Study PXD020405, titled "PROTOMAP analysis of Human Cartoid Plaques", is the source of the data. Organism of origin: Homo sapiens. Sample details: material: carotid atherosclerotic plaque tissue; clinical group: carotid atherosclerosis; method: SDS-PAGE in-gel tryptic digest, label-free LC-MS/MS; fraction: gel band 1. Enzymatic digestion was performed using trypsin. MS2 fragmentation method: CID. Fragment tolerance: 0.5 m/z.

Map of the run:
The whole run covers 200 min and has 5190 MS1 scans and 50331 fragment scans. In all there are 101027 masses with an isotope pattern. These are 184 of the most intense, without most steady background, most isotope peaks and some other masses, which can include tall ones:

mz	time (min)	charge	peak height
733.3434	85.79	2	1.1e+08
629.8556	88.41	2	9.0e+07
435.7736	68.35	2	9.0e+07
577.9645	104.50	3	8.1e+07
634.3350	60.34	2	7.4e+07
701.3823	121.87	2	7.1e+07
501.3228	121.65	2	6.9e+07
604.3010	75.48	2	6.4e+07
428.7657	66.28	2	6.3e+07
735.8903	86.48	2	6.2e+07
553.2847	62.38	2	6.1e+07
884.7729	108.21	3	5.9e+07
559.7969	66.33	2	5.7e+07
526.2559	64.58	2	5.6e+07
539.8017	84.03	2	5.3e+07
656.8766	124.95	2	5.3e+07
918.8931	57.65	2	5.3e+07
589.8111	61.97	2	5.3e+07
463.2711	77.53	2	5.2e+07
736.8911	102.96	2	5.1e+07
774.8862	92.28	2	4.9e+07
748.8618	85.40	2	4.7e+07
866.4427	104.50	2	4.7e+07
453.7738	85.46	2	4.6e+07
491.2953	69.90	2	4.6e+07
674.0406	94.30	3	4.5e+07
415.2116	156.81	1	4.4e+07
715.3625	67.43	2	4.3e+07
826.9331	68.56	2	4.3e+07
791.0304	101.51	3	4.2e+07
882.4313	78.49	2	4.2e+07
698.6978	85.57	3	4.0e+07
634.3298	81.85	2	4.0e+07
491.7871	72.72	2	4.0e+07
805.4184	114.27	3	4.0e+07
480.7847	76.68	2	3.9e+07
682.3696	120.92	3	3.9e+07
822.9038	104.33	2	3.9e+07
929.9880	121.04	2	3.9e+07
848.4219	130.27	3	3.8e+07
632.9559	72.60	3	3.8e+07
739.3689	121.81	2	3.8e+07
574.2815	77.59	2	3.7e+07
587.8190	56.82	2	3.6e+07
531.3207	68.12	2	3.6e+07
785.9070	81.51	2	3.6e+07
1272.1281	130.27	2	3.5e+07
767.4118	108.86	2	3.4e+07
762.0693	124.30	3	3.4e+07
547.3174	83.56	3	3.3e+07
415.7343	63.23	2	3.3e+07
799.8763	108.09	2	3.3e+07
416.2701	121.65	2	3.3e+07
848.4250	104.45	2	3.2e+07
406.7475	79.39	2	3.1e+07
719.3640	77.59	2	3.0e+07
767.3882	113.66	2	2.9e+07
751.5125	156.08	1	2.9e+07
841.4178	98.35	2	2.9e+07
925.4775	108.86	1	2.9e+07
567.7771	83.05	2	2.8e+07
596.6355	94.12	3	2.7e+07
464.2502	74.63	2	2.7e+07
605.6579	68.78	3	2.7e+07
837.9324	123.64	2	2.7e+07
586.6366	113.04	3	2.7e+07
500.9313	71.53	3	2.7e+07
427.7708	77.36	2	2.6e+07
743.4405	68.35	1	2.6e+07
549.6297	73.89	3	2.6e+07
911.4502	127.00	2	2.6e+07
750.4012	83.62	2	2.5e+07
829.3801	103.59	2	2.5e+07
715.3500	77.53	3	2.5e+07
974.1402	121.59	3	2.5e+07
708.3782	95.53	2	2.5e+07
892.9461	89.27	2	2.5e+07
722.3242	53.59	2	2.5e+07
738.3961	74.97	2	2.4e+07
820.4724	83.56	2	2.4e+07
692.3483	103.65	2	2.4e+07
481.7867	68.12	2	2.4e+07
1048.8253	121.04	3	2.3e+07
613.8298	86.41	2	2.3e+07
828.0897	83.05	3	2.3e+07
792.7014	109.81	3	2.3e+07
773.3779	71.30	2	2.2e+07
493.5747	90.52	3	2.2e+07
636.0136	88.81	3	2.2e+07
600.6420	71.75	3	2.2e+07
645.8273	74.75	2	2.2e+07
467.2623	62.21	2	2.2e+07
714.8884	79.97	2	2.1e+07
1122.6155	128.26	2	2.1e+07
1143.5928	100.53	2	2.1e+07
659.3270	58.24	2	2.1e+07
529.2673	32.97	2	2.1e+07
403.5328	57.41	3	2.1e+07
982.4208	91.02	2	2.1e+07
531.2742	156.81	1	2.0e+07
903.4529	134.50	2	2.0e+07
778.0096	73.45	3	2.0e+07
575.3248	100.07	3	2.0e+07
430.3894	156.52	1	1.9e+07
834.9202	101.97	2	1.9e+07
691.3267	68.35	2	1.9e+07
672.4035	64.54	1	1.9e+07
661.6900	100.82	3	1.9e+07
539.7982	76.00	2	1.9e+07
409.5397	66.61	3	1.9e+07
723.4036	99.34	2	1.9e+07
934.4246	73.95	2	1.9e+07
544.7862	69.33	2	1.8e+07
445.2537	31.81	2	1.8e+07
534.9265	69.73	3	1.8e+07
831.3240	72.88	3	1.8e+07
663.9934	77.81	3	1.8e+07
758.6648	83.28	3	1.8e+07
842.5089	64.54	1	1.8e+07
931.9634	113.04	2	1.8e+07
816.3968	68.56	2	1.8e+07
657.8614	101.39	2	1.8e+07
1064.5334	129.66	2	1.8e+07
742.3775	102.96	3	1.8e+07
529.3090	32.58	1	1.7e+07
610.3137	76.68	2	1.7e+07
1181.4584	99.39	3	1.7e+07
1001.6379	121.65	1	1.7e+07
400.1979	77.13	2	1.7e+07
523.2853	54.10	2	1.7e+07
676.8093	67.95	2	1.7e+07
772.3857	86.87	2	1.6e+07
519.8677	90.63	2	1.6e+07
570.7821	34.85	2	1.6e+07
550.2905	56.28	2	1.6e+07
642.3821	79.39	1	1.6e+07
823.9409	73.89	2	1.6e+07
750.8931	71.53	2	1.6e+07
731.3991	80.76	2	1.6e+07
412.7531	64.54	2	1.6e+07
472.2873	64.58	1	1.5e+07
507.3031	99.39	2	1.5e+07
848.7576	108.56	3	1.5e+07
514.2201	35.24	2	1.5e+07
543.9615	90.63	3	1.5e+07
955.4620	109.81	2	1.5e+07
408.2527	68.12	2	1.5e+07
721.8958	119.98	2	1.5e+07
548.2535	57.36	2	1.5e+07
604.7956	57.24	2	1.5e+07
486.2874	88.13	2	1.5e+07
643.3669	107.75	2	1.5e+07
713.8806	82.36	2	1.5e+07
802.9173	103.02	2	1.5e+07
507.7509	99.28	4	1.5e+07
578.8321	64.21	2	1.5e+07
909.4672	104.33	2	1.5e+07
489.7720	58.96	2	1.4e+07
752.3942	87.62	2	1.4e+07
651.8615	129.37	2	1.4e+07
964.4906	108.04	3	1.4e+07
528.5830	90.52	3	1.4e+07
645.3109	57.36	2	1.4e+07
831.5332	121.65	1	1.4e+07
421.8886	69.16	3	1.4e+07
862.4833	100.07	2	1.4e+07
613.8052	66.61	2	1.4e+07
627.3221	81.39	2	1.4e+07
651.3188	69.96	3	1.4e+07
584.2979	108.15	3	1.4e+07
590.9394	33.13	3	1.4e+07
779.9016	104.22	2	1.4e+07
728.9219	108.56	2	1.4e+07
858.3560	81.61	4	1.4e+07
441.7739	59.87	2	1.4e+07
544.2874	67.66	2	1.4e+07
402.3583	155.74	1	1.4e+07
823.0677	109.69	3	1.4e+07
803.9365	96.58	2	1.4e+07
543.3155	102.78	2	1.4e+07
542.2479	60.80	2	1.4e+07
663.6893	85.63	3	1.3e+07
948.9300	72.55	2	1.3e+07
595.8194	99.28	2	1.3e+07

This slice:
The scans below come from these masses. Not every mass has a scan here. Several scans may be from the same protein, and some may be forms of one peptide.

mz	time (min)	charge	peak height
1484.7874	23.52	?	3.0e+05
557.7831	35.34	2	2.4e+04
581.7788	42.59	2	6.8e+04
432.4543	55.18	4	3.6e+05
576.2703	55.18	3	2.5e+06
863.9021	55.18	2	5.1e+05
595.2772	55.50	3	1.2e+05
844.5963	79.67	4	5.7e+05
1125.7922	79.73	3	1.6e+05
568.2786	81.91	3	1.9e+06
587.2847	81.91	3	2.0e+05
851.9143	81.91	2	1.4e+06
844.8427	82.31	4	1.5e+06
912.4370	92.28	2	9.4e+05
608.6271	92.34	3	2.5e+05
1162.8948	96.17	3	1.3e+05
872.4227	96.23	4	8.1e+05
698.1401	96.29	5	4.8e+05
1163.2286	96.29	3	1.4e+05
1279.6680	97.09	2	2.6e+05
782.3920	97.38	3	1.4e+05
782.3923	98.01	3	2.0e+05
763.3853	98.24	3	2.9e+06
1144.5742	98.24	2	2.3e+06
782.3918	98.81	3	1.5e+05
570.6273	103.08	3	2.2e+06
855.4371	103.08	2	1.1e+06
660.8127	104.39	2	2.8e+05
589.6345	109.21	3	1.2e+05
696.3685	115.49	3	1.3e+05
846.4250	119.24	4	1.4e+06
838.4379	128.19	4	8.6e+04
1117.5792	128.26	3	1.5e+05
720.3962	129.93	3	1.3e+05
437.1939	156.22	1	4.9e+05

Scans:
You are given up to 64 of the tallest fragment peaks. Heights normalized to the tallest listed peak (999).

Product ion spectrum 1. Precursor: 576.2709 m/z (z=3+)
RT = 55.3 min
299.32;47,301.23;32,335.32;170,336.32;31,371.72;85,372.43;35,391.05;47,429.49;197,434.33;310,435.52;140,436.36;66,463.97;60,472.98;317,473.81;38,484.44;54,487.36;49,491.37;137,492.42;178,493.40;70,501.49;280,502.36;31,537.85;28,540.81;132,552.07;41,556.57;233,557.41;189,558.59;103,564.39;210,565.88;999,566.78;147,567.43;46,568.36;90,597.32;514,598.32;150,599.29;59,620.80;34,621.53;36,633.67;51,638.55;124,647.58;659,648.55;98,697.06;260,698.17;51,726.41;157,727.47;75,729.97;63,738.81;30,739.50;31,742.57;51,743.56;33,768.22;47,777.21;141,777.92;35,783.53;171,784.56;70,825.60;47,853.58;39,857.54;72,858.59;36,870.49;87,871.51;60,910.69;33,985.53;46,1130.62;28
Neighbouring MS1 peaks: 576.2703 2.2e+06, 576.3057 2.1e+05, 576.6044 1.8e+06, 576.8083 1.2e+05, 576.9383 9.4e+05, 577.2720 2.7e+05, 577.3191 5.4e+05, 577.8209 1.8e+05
Interpreted peaks: y2 = 335.32, y3 = 434.33, y4 = 597.32, y5 = 726.41, y6 = 783.53, y7 = 870.49, y8 = 985.53, y11++ = 620.80, b4 = 487.36, b7 = 742.57, b7++ = 371.72, b8 = 857.54, b8++ = 429.49, b9++ = 472.98, b10++ = 501.49, b11 = 1130.62, b11++ = 565.88, b12++ = 647.58, b13++ = 697.06, b14++ = 777.21, y10-H2O++ = 568.36, b10-H2O++ = 492.42, b12-H2O++ = 638.55, y4 M+1 = 598.32, y5 M+1 = 727.47, y6 M+1 = 784.56, b8 M+1 = 858.59, y7 M+1 = 871.51
Peptide call: LHHVSPADSGEYVC[Carbamidomethyl]R, 99%

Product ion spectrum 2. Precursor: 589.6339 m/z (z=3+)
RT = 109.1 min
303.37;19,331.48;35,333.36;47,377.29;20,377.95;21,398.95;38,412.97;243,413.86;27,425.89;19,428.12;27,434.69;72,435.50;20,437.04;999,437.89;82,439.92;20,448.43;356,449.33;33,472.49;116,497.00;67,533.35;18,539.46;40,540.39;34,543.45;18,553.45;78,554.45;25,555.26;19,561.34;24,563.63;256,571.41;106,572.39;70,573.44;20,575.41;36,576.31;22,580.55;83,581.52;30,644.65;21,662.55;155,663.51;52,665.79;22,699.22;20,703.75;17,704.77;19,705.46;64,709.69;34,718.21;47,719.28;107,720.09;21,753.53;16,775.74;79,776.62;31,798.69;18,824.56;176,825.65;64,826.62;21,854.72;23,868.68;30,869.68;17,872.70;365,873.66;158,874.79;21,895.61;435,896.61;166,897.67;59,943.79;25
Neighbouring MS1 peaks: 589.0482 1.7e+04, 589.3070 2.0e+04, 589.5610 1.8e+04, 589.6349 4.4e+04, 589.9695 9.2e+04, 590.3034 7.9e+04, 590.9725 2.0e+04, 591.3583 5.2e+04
Interpreted peaks: y2 = 333.36, y4 = 575.41, y5 = 662.55, y7 = 872.70, y7++ = 437.04, y8 = 943.79, y8++ = 472.49, y13++ = 719.28, b6 = 753.53, b7 = 824.56, b7++ = 412.97, b8 = 895.61, b8++ = 448.43, b9++ = 497.00, b13++ = 718.21, y5 M+1 = 663.51, b7 M+1 = 825.65, y7 M+1 = 873.66, b8 M+1 = 896.61
Peptide call: [Carbamidomethyl]-C[Carbamidomethyl]LIHDGAAPISLEWK, 45%; else C[Carbamidomethyl]LIH[Carbamidomethyl]DGAAPISLEWK, 20%; else C[Carbamidomethyl]LIHD[Carbamidomethyl]GAAPISLEWK, 10%

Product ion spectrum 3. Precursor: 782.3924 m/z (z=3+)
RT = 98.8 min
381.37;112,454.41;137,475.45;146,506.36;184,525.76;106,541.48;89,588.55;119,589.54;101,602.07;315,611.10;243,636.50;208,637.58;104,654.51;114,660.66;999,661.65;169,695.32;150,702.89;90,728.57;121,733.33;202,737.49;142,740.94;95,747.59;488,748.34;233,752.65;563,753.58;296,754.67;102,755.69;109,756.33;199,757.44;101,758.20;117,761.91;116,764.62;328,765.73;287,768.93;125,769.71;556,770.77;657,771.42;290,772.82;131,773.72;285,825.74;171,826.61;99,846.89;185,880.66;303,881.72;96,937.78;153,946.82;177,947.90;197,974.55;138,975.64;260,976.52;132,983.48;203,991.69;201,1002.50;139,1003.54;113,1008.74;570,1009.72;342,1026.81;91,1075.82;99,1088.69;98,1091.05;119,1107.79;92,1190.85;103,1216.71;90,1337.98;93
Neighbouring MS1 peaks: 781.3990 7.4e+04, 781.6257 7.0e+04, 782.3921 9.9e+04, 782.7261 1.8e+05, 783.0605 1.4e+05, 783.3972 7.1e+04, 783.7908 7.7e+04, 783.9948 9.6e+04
Interpreted peaks: y3 = 381.37, y7 = 752.65, y8 = 880.66, y9 = 1008.74, y10 = 1107.79, y16++ = 846.89, y18++ = 946.82, b4 = 454.41, b5 = 541.48, b6 = 654.51, b7 = 769.71, b13 = 1337.98, b18++ = 947.90, b20++ = 1026.81, y9-NH3 = 991.69, b6-H2O = 636.50, b13-H2O++ = 660.66, b6-H2O M+1 = 637.58, y7 M+1 = 753.58, y8 M+1 = 881.72, y9 M+1 = 1009.72
Peptide call: [Carbamidomethyl]-SPVISIDPPSSTVQQGQDASFK, 70%

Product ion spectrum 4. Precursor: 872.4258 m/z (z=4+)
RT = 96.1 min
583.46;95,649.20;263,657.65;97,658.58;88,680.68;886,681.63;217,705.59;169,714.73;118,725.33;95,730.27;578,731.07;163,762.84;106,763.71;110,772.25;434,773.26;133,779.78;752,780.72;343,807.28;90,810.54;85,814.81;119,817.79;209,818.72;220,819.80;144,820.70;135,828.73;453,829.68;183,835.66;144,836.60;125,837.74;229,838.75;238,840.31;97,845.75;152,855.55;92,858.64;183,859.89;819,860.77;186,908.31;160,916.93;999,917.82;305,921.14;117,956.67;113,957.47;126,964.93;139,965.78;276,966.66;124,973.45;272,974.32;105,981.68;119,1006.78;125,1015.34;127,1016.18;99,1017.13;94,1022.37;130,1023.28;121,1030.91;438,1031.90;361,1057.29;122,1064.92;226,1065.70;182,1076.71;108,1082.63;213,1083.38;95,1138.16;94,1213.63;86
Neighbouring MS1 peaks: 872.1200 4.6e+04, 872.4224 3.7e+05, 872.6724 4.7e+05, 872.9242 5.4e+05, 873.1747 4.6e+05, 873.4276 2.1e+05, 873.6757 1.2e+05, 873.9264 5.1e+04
Interpreted peaks: y12++ = 680.68, y16++ = 916.93, y18++ = 1030.91, b12 = 1213.63, b15++ = 772.25, b16++ = 828.73
Peptide call: IESSSSHVAEGETLDLNC[Carbamidomethyl]VVPGQAHAQVTWHK, 90%

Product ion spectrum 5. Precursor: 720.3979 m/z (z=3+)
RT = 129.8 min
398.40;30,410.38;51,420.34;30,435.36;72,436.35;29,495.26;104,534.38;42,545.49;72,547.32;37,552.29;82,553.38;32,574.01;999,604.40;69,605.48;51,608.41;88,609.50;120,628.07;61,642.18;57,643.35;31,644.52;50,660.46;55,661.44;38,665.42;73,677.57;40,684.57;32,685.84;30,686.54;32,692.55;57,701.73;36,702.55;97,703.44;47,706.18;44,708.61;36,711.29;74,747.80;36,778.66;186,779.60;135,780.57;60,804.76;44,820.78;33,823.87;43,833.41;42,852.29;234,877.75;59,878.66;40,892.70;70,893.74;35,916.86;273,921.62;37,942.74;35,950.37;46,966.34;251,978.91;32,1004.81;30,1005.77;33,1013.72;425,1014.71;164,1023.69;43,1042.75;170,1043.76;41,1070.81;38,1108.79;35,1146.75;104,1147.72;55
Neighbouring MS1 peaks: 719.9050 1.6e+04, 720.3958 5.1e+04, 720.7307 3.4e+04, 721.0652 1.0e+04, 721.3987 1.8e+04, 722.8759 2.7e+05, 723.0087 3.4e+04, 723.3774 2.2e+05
Interpreted peaks: y5 = 495.26, y6 = 608.41, y9 = 877.75, y11 = 1146.75, y11++ = 574.01, y12++ = 609.50, y15++ = 778.66, y16++ = 852.29, y17++ = 916.86, y18++ = 966.34, y19++ = 1023.69, b5 = 604.40, b8 = 942.74, b9 = 1013.72, y9 M+1 = 878.66, b9 M+1 = 1014.71, y11 M+1 = 1147.72
Peptide call: LDVEFKPLAPD[Carbamidomethyl]GVLLFSGGK, 50%

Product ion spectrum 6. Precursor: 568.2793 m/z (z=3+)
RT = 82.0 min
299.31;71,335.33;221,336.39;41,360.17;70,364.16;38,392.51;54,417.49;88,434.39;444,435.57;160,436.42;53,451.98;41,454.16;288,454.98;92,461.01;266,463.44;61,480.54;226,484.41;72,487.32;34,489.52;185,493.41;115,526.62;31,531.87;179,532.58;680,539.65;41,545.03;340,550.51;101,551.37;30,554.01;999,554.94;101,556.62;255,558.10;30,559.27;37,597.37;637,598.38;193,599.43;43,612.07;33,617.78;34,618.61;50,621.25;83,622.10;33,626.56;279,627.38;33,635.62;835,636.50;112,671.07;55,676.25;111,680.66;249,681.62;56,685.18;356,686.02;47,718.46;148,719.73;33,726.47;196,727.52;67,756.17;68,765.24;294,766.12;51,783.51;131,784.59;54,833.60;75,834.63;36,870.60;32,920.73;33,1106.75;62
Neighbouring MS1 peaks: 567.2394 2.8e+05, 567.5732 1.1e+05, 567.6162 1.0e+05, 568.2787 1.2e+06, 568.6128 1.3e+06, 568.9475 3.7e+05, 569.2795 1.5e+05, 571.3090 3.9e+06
Interpreted peaks: y2 = 335.33, y3 = 434.39, y4 = 597.37, y4++ = 299.31, y5 = 726.47, y6 = 783.51, y7 = 870.60, y8++ = 493.41, y11++ = 621.25, b4 = 463.44, b5 = 550.51, b8 = 833.60, b8++ = 417.49, b9 = 920.73, b9++ = 461.01, b10++ = 489.52, b11 = 1106.75, b11++ = 554.01, b12++ = 635.62, b13++ = 685.18, b14++ = 765.24, b10-H2O++ = 480.54, b11-H2O++ = 545.03, b12-H2O++ = 626.56, b13-H2O++ = 676.25, y3 M+1 = 435.57, b5 M+1 = 551.37, y4 M+1 = 598.38, y5 M+1 = 727.52, y6 M+1 = 784.59, b8 M+1 = 834.63
Peptide call: LHLVSPADSGEYVC[Carbamidomethyl]R, 99%

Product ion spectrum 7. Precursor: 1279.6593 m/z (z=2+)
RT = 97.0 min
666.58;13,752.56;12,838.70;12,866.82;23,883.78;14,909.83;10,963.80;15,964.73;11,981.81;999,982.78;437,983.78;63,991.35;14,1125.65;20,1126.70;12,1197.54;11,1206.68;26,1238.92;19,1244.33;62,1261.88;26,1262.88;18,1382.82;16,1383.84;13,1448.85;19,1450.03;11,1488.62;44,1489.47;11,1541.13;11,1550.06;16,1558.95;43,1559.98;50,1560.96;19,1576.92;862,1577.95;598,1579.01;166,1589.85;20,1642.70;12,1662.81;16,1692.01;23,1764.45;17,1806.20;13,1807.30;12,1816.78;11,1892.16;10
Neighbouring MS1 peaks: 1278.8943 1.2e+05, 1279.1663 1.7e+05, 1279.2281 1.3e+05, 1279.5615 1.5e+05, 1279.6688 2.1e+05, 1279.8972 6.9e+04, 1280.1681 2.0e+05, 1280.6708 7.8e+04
Interpreted peaks: y7 = 752.56, y15 = 1577.95, b8 = 866.82, b9 = 981.81, b15 = 1550.06, b23++ = 1206.68, y15-H2O = 1559.98, b9 M+1 = 982.78, y15 M+1 = 1579.01
Peptide call: LRSPVISIDPPSSTVQQ[Deamidated]GQDASFK, 35%; else LRSPVISIDPPSSTVQ[Deamidated]QGQDASFK, 30%; else LRSPVISIDPPSSTVQQGQDASFK via the M+1 peak, 20%

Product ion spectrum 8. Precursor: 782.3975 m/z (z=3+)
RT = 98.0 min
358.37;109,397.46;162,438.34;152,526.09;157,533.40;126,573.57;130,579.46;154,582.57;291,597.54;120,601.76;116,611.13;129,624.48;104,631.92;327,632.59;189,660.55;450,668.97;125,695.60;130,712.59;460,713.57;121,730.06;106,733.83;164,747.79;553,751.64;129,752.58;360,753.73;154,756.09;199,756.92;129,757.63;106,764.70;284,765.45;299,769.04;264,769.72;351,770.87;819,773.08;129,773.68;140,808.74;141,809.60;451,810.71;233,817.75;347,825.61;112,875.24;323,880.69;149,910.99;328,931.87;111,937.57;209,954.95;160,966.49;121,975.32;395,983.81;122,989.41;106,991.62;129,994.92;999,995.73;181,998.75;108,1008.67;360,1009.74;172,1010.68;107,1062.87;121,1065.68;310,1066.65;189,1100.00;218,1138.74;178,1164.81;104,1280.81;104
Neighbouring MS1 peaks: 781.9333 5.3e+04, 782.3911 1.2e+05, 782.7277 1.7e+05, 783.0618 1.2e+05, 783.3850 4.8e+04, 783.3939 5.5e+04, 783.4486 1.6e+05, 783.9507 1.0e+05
Interpreted peaks: y5 = 624.48, y6 = 752.58, y8 = 937.57, y9 = 1065.68, y9++ = 533.40, y10 = 1164.81, y15++ = 817.75, y16++ = 875.24, y17++ = 931.87, y18++ = 975.32, b4 = 397.46, b6 = 597.54, b7 = 712.59, b13 = 1280.81, y15-H2O++ = 808.74, b12-H2O++ = 582.57, b13-H2O++ = 631.92, y14++ or b15++ = 769.04, b8 or y7 = 809.60, b7 M+1 = 713.57, y6 M+1 = 753.73, y9 M+1 = 1066.65
Peptide call: SPVISIDPPSSTVQQGQD[Carbamidomethyl]ASFK, 25%

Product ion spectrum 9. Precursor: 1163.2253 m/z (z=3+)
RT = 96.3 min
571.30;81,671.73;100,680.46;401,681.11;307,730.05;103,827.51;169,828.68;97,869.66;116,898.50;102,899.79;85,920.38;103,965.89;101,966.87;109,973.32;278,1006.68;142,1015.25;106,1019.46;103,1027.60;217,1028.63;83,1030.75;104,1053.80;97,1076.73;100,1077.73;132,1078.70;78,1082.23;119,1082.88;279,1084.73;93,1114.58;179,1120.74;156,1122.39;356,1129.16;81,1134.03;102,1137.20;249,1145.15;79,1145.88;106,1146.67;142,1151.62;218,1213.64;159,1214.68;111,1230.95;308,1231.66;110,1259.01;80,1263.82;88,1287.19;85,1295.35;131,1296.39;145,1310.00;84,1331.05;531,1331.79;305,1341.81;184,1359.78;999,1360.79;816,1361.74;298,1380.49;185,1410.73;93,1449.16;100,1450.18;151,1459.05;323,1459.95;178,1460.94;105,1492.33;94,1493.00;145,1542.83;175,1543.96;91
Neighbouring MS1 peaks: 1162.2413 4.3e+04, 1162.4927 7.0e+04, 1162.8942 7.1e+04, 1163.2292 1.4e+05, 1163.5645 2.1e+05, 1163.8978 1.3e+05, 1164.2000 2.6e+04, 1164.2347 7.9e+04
Interpreted peaks: y4 = 571.30, y7 = 869.66, y8 = 1006.68, y9 = 1077.73, y12 = 1359.78, y12++ = 680.46, y13++ = 730.05, y22++ = 1230.95, y24++ = 1331.05, y27++ = 1493.00, b8 = 827.51, b9 = 898.50, b10 = 1027.60, b11 = 1084.73, b12 = 1213.64, b15 = 1542.83, y12-H2O = 1341.81, y13 or b28++ = 1459.05, b10 M+1 = 1028.63, b12 M+1 = 1214.68, y12 M+1 = 1360.79, b15 M+1 = 1543.96
Peptide call: IESSSSHVAEGETLDLN[Deamidated]C[Carbamidomethyl]VVPGQAHAQVTWHK, 75%; else IESSSSHVAEGETLDLNC[Carbamidomethyl]VVPGQ[Deamidated]AHAQVTWHK, 10%

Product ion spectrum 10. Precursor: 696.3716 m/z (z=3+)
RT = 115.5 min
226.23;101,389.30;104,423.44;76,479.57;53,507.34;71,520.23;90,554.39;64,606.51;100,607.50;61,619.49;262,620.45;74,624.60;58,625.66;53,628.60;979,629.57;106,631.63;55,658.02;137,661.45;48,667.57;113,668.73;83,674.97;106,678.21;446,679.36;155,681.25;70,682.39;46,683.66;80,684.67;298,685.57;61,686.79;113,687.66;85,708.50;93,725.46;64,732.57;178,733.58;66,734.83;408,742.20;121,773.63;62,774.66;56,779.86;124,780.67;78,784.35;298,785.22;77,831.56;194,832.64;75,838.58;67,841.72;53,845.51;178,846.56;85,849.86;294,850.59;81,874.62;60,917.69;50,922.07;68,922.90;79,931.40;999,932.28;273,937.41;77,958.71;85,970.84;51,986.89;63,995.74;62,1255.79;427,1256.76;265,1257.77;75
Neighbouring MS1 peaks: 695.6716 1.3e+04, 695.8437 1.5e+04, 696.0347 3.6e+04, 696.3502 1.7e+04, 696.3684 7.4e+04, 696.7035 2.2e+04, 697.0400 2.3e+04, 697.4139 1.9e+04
Interpreted peaks: no ion series assigned
Peptide call: no peptide assigned

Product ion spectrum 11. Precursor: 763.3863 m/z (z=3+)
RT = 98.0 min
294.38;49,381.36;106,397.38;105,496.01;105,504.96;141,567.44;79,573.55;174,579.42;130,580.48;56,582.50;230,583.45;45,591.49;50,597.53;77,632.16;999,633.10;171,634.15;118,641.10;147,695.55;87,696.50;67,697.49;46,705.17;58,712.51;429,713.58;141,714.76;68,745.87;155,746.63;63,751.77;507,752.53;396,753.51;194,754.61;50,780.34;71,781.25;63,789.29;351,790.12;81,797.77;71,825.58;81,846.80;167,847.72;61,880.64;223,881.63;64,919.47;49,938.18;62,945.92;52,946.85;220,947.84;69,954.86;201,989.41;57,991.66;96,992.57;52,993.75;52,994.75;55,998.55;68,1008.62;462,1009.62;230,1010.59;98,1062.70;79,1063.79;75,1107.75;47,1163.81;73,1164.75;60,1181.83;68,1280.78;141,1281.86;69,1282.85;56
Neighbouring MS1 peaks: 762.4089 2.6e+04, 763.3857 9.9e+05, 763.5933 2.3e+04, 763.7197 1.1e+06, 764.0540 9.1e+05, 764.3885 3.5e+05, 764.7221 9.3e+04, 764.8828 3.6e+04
Interpreted peaks: y2 = 294.38, y3 = 381.36, y5 = 567.44, y6 = 695.55, y7 = 752.53, y8 = 880.64, y9 = 1008.62, y9++ = 504.96, y10 = 1107.75, y15++ = 789.29, y16++ = 846.80, y18++ = 946.85, b4 = 397.38, b6 = 597.53, b7 = 712.51, b10 = 993.75, b12 = 1181.83, b12++ = 591.49, b13 = 1280.78, b13++ = 641.10, b14++ = 705.17, b16++ = 797.77, b19++ = 954.86, y9-NH3 = 991.66, b6-H2O = 579.42, b12-H2O = 1163.81, b12-H2O++ = 582.50, b13-H2O++ = 632.16, b6-H2O M+1 = 580.48, b7 M+1 = 713.58, y7 M+1 = 753.51, y8 M+1 = 881.63, y9-NH3 M+1 = 992.57, y9 M+1 = 1009.62, b12-H2O M+1 = 1164.75, b13 M+1 = 1281.86
Peptide call: SPVISIDPPSSTVQQGQDASFK, 99%

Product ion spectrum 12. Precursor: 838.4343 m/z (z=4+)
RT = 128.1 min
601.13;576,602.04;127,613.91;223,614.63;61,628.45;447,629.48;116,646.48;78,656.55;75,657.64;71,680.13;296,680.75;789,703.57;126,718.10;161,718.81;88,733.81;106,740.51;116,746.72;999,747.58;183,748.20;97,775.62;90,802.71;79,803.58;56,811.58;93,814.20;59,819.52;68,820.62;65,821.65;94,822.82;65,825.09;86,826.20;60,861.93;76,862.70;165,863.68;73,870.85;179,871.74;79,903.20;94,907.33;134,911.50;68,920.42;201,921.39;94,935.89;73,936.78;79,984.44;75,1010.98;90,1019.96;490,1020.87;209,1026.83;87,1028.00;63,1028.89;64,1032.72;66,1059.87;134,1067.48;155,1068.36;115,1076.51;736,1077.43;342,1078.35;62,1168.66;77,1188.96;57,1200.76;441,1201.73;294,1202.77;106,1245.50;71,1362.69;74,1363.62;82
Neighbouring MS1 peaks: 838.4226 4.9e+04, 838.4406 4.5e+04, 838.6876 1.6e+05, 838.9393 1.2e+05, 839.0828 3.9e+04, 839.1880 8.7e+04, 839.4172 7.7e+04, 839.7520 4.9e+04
Interpreted peaks: y5 = 628.45, y6 = 775.62, y7 = 862.70, y10 = 1200.76, y10++ = 601.13, b16++ = 814.20, b17++ = 870.85, b18++ = 920.42, b20++ = 1019.96, b21++ = 1076.51, b23++ = 1188.96, b24++ = 1245.50, y5 M+1 = 629.48, y7 M+1 = 863.68
Peptide call: C[Carbamidomethyl]TATNAAGTTQSHVLLLVQALPQISM[Oxidation]PQEVR, 90%

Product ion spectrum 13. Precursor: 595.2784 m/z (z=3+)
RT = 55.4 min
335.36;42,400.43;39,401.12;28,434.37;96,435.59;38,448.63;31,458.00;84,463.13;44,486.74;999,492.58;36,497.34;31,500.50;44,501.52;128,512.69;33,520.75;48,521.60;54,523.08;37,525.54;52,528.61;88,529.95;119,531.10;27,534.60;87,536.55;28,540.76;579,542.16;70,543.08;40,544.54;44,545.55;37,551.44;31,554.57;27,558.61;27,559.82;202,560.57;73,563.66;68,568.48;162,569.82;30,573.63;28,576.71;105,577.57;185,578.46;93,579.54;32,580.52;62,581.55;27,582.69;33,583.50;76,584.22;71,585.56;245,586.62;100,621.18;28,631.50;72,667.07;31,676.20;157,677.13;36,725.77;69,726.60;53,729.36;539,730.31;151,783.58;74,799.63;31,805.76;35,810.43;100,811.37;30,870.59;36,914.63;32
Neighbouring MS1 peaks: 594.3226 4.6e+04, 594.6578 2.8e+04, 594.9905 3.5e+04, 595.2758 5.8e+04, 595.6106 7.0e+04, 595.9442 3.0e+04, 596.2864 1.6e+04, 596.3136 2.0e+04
Interpreted peaks: y2 = 335.36, y3 = 434.37, y6 = 783.58, y7 = 870.59, y10++ = 577.57, b4 = 544.54, b5 = 631.50, b7 = 799.63, b8 = 914.63, b8++ = 458.00, b9++ = 501.52, b10++ = 529.95, b12++ = 676.20, y10-H2O++ = 568.48, b11-H2O++ = 585.56
Peptide call: LH[Carbamidomethyl]HVSPADSGEYVC[Carbamidomethyl]R, 30%; else LHH[Carbamidomethyl]VSPADSGEYVC[Carbamidomethyl]R, 30%; else [Carbamidomethyl]-LHHVSPADSGEYVC[Carbamidomethyl]R, 15%

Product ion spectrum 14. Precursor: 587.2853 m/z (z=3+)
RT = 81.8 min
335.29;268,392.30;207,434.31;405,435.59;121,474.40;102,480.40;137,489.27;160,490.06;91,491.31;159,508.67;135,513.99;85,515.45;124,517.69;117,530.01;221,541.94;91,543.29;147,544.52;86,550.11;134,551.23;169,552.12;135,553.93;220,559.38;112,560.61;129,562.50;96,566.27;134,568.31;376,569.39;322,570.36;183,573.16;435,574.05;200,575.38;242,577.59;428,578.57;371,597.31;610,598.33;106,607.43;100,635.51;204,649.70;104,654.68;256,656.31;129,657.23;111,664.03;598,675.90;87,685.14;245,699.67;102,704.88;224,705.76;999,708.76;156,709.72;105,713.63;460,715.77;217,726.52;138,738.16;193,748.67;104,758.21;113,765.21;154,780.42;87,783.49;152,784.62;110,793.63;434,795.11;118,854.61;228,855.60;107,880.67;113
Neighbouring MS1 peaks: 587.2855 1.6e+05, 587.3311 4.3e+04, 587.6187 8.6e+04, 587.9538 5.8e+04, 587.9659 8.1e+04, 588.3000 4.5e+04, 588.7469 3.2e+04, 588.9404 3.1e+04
Interpreted peaks: y2 = 335.29, y3 = 434.31, y4 = 597.31, y5 = 726.52, y6 = 783.49, y10++ = 577.59, b5 = 607.43, b12++ = 664.03, b13++ = 713.63, b14++ = 793.63, y4 M+1 = 598.33
Peptide call: [Carbamidomethyl]-LHLVSPADSGEYVC[Carbamidomethyl]R, 40%; else LH[Carbamidomethyl]LVSPADSGEYVC[Carbamidomethyl]R, 25%; else LHLVSPAD[Carbamidomethyl]SGEYVC[Carbamidomethyl]R, 5%

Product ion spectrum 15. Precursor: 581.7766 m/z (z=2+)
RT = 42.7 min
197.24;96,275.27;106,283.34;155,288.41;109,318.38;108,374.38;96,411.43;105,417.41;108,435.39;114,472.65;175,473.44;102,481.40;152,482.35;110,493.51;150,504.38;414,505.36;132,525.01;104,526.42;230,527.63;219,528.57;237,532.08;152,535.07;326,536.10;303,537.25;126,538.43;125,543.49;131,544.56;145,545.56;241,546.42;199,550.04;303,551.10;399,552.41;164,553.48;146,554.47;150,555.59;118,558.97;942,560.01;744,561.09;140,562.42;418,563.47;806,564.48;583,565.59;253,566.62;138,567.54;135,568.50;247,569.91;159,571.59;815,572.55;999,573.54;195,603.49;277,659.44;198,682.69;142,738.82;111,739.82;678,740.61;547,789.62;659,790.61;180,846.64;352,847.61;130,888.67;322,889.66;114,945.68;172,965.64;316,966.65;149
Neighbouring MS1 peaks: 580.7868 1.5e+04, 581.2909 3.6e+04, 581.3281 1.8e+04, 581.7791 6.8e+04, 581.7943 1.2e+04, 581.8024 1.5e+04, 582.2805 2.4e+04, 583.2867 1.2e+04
Interpreted peaks: y3 = 318.38, y4 = 417.41, y5 = 504.38, y6 = 603.49, y7 = 789.62, y8 = 846.64, y9 = 945.68, b4 = 374.38, b6 = 659.44, prec-H2O++ = 572.55, y5 M+1 = 505.36, y7 M+1 = 790.61, y8 M+1 = 847.61
Peptide call: GC[Carbamidomethyl]VGE[Carbamidomethyl]VSVNGK, 75%; else [Carbamidomethyl]-GC[Carbamidomethyl]VGEVSVNGK, 15%

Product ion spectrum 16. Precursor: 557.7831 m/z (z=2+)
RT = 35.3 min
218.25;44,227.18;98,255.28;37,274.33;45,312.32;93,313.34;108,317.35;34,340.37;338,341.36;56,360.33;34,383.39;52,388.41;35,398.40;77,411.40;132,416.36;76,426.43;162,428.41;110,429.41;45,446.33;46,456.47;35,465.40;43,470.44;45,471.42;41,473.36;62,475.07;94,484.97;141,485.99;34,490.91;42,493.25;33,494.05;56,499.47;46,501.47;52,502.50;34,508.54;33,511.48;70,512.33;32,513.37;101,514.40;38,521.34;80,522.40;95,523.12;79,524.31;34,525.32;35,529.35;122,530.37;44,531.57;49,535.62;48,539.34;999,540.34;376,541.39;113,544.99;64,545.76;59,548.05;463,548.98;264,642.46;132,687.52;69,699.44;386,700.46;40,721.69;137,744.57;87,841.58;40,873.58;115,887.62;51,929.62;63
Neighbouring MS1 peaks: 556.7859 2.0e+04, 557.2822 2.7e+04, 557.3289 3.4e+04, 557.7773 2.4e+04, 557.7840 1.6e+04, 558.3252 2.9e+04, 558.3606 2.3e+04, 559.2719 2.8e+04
Interpreted peaks: y2 = 274.33, y3 = 446.33, y5 = 687.52, y6 = 744.57, y8 = 929.62, y10++ = 529.35, b9 = 841.58, y9-H2O++ = 484.97
Peptide call: GAGGQGQLD[Carbamidomethyl]VR, 40%

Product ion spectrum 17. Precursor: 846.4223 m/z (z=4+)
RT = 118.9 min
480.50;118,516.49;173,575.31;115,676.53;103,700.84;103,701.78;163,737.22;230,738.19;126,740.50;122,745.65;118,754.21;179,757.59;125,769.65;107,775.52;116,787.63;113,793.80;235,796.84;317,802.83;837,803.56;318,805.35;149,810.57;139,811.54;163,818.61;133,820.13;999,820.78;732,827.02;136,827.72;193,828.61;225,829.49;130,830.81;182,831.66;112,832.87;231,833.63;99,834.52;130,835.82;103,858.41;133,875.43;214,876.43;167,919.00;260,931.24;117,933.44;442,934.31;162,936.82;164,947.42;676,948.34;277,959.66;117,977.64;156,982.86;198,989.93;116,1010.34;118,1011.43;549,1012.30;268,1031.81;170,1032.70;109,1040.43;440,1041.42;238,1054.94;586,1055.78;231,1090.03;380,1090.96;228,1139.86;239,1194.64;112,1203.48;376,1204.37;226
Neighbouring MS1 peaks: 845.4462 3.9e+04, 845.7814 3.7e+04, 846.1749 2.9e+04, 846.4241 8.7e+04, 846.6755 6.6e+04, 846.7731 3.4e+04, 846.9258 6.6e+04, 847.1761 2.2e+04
Interpreted peaks: y16++ = 919.00, y17++ = 947.42, y19++ = 1011.43, y20++ = 1054.94, y23++ = 1203.48, y23+++ = 802.83, b5 = 575.31, b8-H2O = 858.41, b7 or y6-NH3 = 775.52
Peptide call: C[Carbamidomethyl]EEGVTVTTPSLSGAGSYLALPALTN[Deamidated]THHELR, 40%

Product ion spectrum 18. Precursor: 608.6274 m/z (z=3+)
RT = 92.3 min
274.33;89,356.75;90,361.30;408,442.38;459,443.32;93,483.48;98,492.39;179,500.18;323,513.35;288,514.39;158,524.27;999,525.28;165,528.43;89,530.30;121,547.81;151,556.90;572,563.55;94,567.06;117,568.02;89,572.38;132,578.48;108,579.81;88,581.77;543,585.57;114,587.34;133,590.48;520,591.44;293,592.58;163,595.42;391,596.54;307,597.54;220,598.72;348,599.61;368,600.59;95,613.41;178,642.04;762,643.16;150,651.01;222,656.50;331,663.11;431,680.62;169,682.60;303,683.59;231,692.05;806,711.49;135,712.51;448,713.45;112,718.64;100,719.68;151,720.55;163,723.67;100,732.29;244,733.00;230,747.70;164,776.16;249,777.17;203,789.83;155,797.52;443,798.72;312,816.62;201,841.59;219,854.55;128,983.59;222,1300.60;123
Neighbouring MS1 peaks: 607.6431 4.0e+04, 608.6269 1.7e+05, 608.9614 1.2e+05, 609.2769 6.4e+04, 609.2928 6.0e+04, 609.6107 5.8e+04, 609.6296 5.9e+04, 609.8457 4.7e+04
Interpreted peaks: y2 = 274.33, y3 = 361.30, y4 = 524.27, y5 = 595.42, y6 = 682.60, y7 = 797.52, y9 = 983.59, y9++ = 492.39, y10++ = 556.90, y12++ = 663.11, b5 = 500.18, b6 = 613.41, b7 = 712.51, b8 = 841.59, b13 = 1300.60, b13++ = 651.01, b14++ = 732.29, b15++ = 776.16, b13-H2O++ = 642.04, b14-H2O++ = 723.67, b16-H2O++ = 816.62, y4 M+1 = 525.28, b7 M+1 = 713.45
Peptide call: VEAAEIVEGEDSAYSVR, 99%

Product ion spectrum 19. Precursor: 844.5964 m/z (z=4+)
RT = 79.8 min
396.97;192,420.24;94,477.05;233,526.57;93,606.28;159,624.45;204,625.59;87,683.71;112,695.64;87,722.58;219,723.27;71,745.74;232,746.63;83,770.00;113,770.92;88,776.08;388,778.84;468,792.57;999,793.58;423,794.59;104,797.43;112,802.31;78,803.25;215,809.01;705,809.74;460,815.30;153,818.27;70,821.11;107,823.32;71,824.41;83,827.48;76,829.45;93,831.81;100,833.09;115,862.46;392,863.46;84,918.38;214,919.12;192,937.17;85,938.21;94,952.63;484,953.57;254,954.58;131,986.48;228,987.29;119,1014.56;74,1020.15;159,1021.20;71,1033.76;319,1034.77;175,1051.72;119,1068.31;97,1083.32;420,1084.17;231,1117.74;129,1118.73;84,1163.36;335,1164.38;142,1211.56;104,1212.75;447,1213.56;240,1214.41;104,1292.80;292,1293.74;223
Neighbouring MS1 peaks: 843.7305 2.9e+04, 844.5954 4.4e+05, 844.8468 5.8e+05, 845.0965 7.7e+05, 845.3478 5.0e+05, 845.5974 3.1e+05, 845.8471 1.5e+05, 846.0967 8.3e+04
Interpreted peaks: y4 = 420.24, y6 = 624.45, y7 = 695.64, y8 = 792.57, y8++ = 396.97, y9 = 952.63, y9++ = 477.05, y10 = 1051.72, y10++ = 526.57, y11 = 1211.56, y15++ = 824.41, b19++ = 1083.32, b19+++ = 722.58, b20++ = 1163.36, b20+++ = 776.08, b21++ = 1212.75, b21+++ = 809.01, b22+++ = 862.46, b24+++ = 918.38, b26+++ = 986.48, b27+++ = 1020.15, y19++ or b18++ = 1033.76, b22++ or y12-H2O = 1292.80, y6 M+1 = 625.59, y8 M+1 = 793.58, y9 M+1 = 953.57
Peptide call: DRPC[Carbamidomethyl]QNGGQC[Carbamidomethyl]HDSESSSYVC[Carbamidomethyl]VC[Carbamidomethyl]PAGFTGSR, 90%

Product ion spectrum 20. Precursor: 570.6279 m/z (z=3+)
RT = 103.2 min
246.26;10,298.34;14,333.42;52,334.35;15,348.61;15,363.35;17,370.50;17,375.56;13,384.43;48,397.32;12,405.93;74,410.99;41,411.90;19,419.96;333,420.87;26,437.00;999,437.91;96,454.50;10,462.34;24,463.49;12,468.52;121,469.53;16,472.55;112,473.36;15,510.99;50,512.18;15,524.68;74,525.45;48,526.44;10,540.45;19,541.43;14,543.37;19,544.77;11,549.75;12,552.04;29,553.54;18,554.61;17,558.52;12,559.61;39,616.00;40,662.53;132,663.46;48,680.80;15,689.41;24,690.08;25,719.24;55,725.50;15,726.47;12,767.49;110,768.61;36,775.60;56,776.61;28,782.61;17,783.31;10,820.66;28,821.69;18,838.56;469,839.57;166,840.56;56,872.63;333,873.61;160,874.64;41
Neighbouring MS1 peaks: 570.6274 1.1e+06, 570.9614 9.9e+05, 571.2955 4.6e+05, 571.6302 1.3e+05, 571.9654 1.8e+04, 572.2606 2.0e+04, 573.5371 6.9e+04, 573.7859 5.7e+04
Interpreted peaks: y2 = 333.42, y3 = 462.34, y5 = 662.53, y7 = 872.63, y7++ = 437.00, y8++ = 472.55, y13++ = 719.24, b7 = 767.49, b7++ = 384.43, b8 = 838.56, b8++ = 419.96, b9++ = 468.52, b13++ = 689.41, b8-H2O++ = 410.99, b12-H2O++ = 616.00, y5 M+1 = 663.46, b7 M+1 = 768.61, b8 M+1 = 839.57, y7 M+1 = 873.61
Peptide call: C[Carbamidomethyl]LIHDGAAPISLEWK, 99%

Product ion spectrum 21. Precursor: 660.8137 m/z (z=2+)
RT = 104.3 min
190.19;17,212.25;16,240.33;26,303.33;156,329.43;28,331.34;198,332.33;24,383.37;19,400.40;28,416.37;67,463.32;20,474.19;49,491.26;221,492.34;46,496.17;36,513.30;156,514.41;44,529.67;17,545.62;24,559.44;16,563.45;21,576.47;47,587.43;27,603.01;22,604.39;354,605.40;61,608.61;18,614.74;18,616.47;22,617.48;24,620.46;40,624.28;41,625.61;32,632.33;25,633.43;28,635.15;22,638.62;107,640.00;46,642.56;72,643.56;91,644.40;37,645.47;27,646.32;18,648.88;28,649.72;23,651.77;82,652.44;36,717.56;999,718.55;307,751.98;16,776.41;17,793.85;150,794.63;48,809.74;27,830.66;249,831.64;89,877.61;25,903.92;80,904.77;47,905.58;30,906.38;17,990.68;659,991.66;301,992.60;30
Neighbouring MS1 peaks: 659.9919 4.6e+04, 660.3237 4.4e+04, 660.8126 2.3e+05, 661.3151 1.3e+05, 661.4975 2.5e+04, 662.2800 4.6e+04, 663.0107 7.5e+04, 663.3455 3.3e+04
Interpreted peaks: y3 = 329.43, y4 = 416.37, y5 = 563.45, y6 = 620.46, y7 = 717.56, y8 = 830.66, y9 = 990.68, b2 = 331.34, b3 = 491.26, b4 = 604.39, b7 = 905.58, b8 = 992.60, a1 = 190.19, a2 = 303.33, a3 = 463.32, a4 = 576.47, a7 = 877.61, prec-H2O++ = 651.77, b3 M+1 = 492.34, b4 M+1 = 605.40, y7 M+1 = 718.55, y8 M+1 = 831.64, y9 M+1 = 991.66
Peptide call: [Carbamidomethyl]-C[Carbamidomethyl]LC[Carbamidomethyl]LPGFSGPR, 70%

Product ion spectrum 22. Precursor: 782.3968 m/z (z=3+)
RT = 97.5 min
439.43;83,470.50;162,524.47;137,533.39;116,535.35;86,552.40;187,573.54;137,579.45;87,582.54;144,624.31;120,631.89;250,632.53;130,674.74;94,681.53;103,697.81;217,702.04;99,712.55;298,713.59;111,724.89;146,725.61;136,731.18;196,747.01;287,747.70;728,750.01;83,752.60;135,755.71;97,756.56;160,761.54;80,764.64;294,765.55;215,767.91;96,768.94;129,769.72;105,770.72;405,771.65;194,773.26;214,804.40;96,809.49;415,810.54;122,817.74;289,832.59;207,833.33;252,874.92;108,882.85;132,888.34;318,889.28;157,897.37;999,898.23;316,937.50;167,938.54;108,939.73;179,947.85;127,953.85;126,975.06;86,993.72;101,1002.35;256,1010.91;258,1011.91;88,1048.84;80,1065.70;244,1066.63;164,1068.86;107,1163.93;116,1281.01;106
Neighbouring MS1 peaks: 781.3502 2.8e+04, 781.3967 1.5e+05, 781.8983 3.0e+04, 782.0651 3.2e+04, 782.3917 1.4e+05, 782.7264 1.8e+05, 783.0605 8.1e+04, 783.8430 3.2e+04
Interpreted peaks: y5 = 624.31, y6 = 752.60, y8 = 937.50, y9 = 1065.70, y9++ = 533.39, y15++ = 817.74, y16++ = 874.92, y18++ = 975.06, b7 = 712.55, b18++ = 947.85, b6-H2O = 579.45, y14++ or b15++ = 768.94, y7 or b8 = 809.49, b7 M+1 = 713.59, y8 M+1 = 938.54, y9 M+1 = 1066.63
Peptide call: SPVISIDPPSSTVQQGQD[Carbamidomethyl]ASFK, 35%

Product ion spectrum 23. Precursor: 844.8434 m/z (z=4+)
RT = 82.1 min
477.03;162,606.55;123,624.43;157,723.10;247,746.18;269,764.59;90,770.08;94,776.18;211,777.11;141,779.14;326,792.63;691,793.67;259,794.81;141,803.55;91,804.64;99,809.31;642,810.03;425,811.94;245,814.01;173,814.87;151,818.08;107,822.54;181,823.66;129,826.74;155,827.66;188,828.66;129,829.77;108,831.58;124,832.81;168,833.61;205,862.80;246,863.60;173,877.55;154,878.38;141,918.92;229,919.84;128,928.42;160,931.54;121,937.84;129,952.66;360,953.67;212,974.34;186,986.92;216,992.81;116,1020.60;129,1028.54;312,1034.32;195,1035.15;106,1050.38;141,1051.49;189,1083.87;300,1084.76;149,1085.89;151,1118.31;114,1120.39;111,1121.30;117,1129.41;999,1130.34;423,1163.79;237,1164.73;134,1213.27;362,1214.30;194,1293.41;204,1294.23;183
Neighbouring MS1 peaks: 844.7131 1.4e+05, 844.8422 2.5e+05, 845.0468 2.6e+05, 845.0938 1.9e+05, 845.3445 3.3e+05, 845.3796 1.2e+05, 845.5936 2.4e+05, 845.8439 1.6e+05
Relative to scan 19, the neutral mass is about 0.99 Da heavier. Recurring here: scan 19's b20++, b21+++, y6, y8, y9++ and y10.
Interpreted peaks: y6 = 624.43, y8 = 792.63, y9++ = 477.03, y10 = 1051.49, b19++ = 1083.87, b20++ = 1163.79, b21++ = 1213.27, b21+++ = 809.31, b22++ = 1293.41, y9 or b17++ = 952.66, y8 M+1 = 793.67
Peptide call: DRPC[Carbamidomethyl]QN[Deamidated]GGQC[Carbamidomethyl]HDSESSSYVC[Carbamidomethyl]VC[Carbamidomethyl]PAGFTGSR, 60%

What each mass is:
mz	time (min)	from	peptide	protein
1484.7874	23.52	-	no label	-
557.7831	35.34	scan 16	GAGGQGQLD[Carbamidomethyl]VR (only a guess)	FLNC, if the peptide is right
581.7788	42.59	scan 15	GC[Carbamidomethyl]VGE[Carbamidomethyl]VSVNGK (site uncertain)	HSPG2
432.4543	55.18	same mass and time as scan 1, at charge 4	LHHVSPADSGEYVC[Carbamidomethyl]R	HSPG2
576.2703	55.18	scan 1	LHHVSPADSGEYVC[Carbamidomethyl]R	HSPG2
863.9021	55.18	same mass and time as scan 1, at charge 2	LHHVSPADSGEYVC[Carbamidomethyl]R	HSPG2
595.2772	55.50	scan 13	LH[Carbamidomethyl]HVSPADSGEYVC[Carbamidomethyl]R (only a guess)	HSPG2, if the peptide is right
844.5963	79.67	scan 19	DRPC[Carbamidomethyl]QNGGQC[Carbamidomethyl]HDSESSSYVC[Carbamidomethyl]VC[Carbamidomethyl]PAGFTGSR	HSPG2
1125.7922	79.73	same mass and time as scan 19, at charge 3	DRPC[Carbamidomethyl]QNGGQC[Carbamidomethyl]HDSESSSYVC[Carbamidomethyl]VC[Carbamidomethyl]PAGFTGSR	HSPG2
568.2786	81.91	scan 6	LHLVSPADSGEYVC[Carbamidomethyl]R	HSPG2
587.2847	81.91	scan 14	[Carbamidomethyl]-LHLVSPADSGEYVC[Carbamidomethyl]R (only a guess)	HSPG2, if the peptide is right
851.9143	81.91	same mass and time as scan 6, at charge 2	LHLVSPADSGEYVC[Carbamidomethyl]R	HSPG2
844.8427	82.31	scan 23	DRPC[Carbamidomethyl]QN[Deamidated]GGQC[Carbamidomethyl]HDSESSSYVC[Carbamidomethyl]VC[Carbamidomethyl]PAGFTGSR (uncertain)	HSPG2, if the peptide is right
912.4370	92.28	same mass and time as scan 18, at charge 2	VEAAEIVEGEDSAYSVR	FLNC
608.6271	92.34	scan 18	VEAAEIVEGEDSAYSVR	FLNC
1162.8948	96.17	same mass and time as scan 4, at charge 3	IESSSSHVAEGETLDLNC[Carbamidomethyl]VVPGQAHAQVTWHK	HSPG2
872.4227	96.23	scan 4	IESSSSHVAEGETLDLNC[Carbamidomethyl]VVPGQAHAQVTWHK	HSPG2
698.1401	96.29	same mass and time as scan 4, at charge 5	IESSSSHVAEGETLDLNC[Carbamidomethyl]VVPGQAHAQVTWHK	HSPG2
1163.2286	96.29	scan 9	IESSSSHVAEGETLDLN[Deamidated]C[Carbamidomethyl]VVPGQAHAQVTWHK (uncertain)	HSPG2, if the peptide is right
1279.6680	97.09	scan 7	LRSPVISIDPPSSTVQQ[Deamidated]GQDASFK (modification uncertain)	HSPG2
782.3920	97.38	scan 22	SPVISIDPPSSTVQQGQD[Carbamidomethyl]ASFK (only a guess)	HSPG2, if the peptide is right
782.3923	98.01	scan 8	SPVISIDPPSSTVQQGQD[Carbamidomethyl]ASFK (only a guess)	HSPG2, if the peptide is right
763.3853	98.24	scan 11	SPVISIDPPSSTVQQGQDASFK	HSPG2
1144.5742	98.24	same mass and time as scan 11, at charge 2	SPVISIDPPSSTVQQGQDASFK	HSPG2
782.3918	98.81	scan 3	[Carbamidomethyl]-SPVISIDPPSSTVQQGQDASFK (uncertain)	HSPG2, if the peptide is right
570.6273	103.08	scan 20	C[Carbamidomethyl]LIHDGAAPISLEWK	HSPG2
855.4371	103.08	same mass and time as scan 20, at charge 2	C[Carbamidomethyl]LIHDGAAPISLEWK	HSPG2
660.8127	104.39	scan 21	[Carbamidomethyl]-C[Carbamidomethyl]LC[Carbamidomethyl]LPGFSGPR (uncertain)	HSPG2, if the peptide is right
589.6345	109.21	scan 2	[Carbamidomethyl]-C[Carbamidomethyl]LIHDGAAPISLEWK (only a guess)	HSPG2, if the peptide is right
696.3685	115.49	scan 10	no label	-
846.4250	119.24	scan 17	C[Carbamidomethyl]EEGVTVTTPSLSGAGSYLALPALTN[Deamidated]THHELR (only a guess)	HSPG2, if the peptide is right
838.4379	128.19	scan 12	C[Carbamidomethyl]TATNAAGTTQSHVLLLVQALPQISM[Oxidation]PQEVR	HSPG2
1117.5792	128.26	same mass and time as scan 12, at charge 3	C[Carbamidomethyl]TATNAAGTTQSHVLLLVQALPQISM[Oxidation]PQEVR	HSPG2
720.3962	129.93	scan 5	LDVEFKPLAPD[Carbamidomethyl]GVLLFSGGK (uncertain)	HSPG2, if the peptide is right
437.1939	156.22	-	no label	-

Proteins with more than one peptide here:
- Scans 1, 4, 6, 7, 11, 12, 15, 19 and 20: 9 peptides of Basement membrane-specific heparan sulfate proteoglycan core protein (HSPG2, P98160). These scans cover residues 2731-2762, 2780-2794, 2978-2992, 3019-3057, 3555-3585, 3850-3879 and 4075-4085 of its 4391 residues. Scans 2, 3, 5, 8, 9, 13, 14, 17, 21, 22 and 23 may belong here too.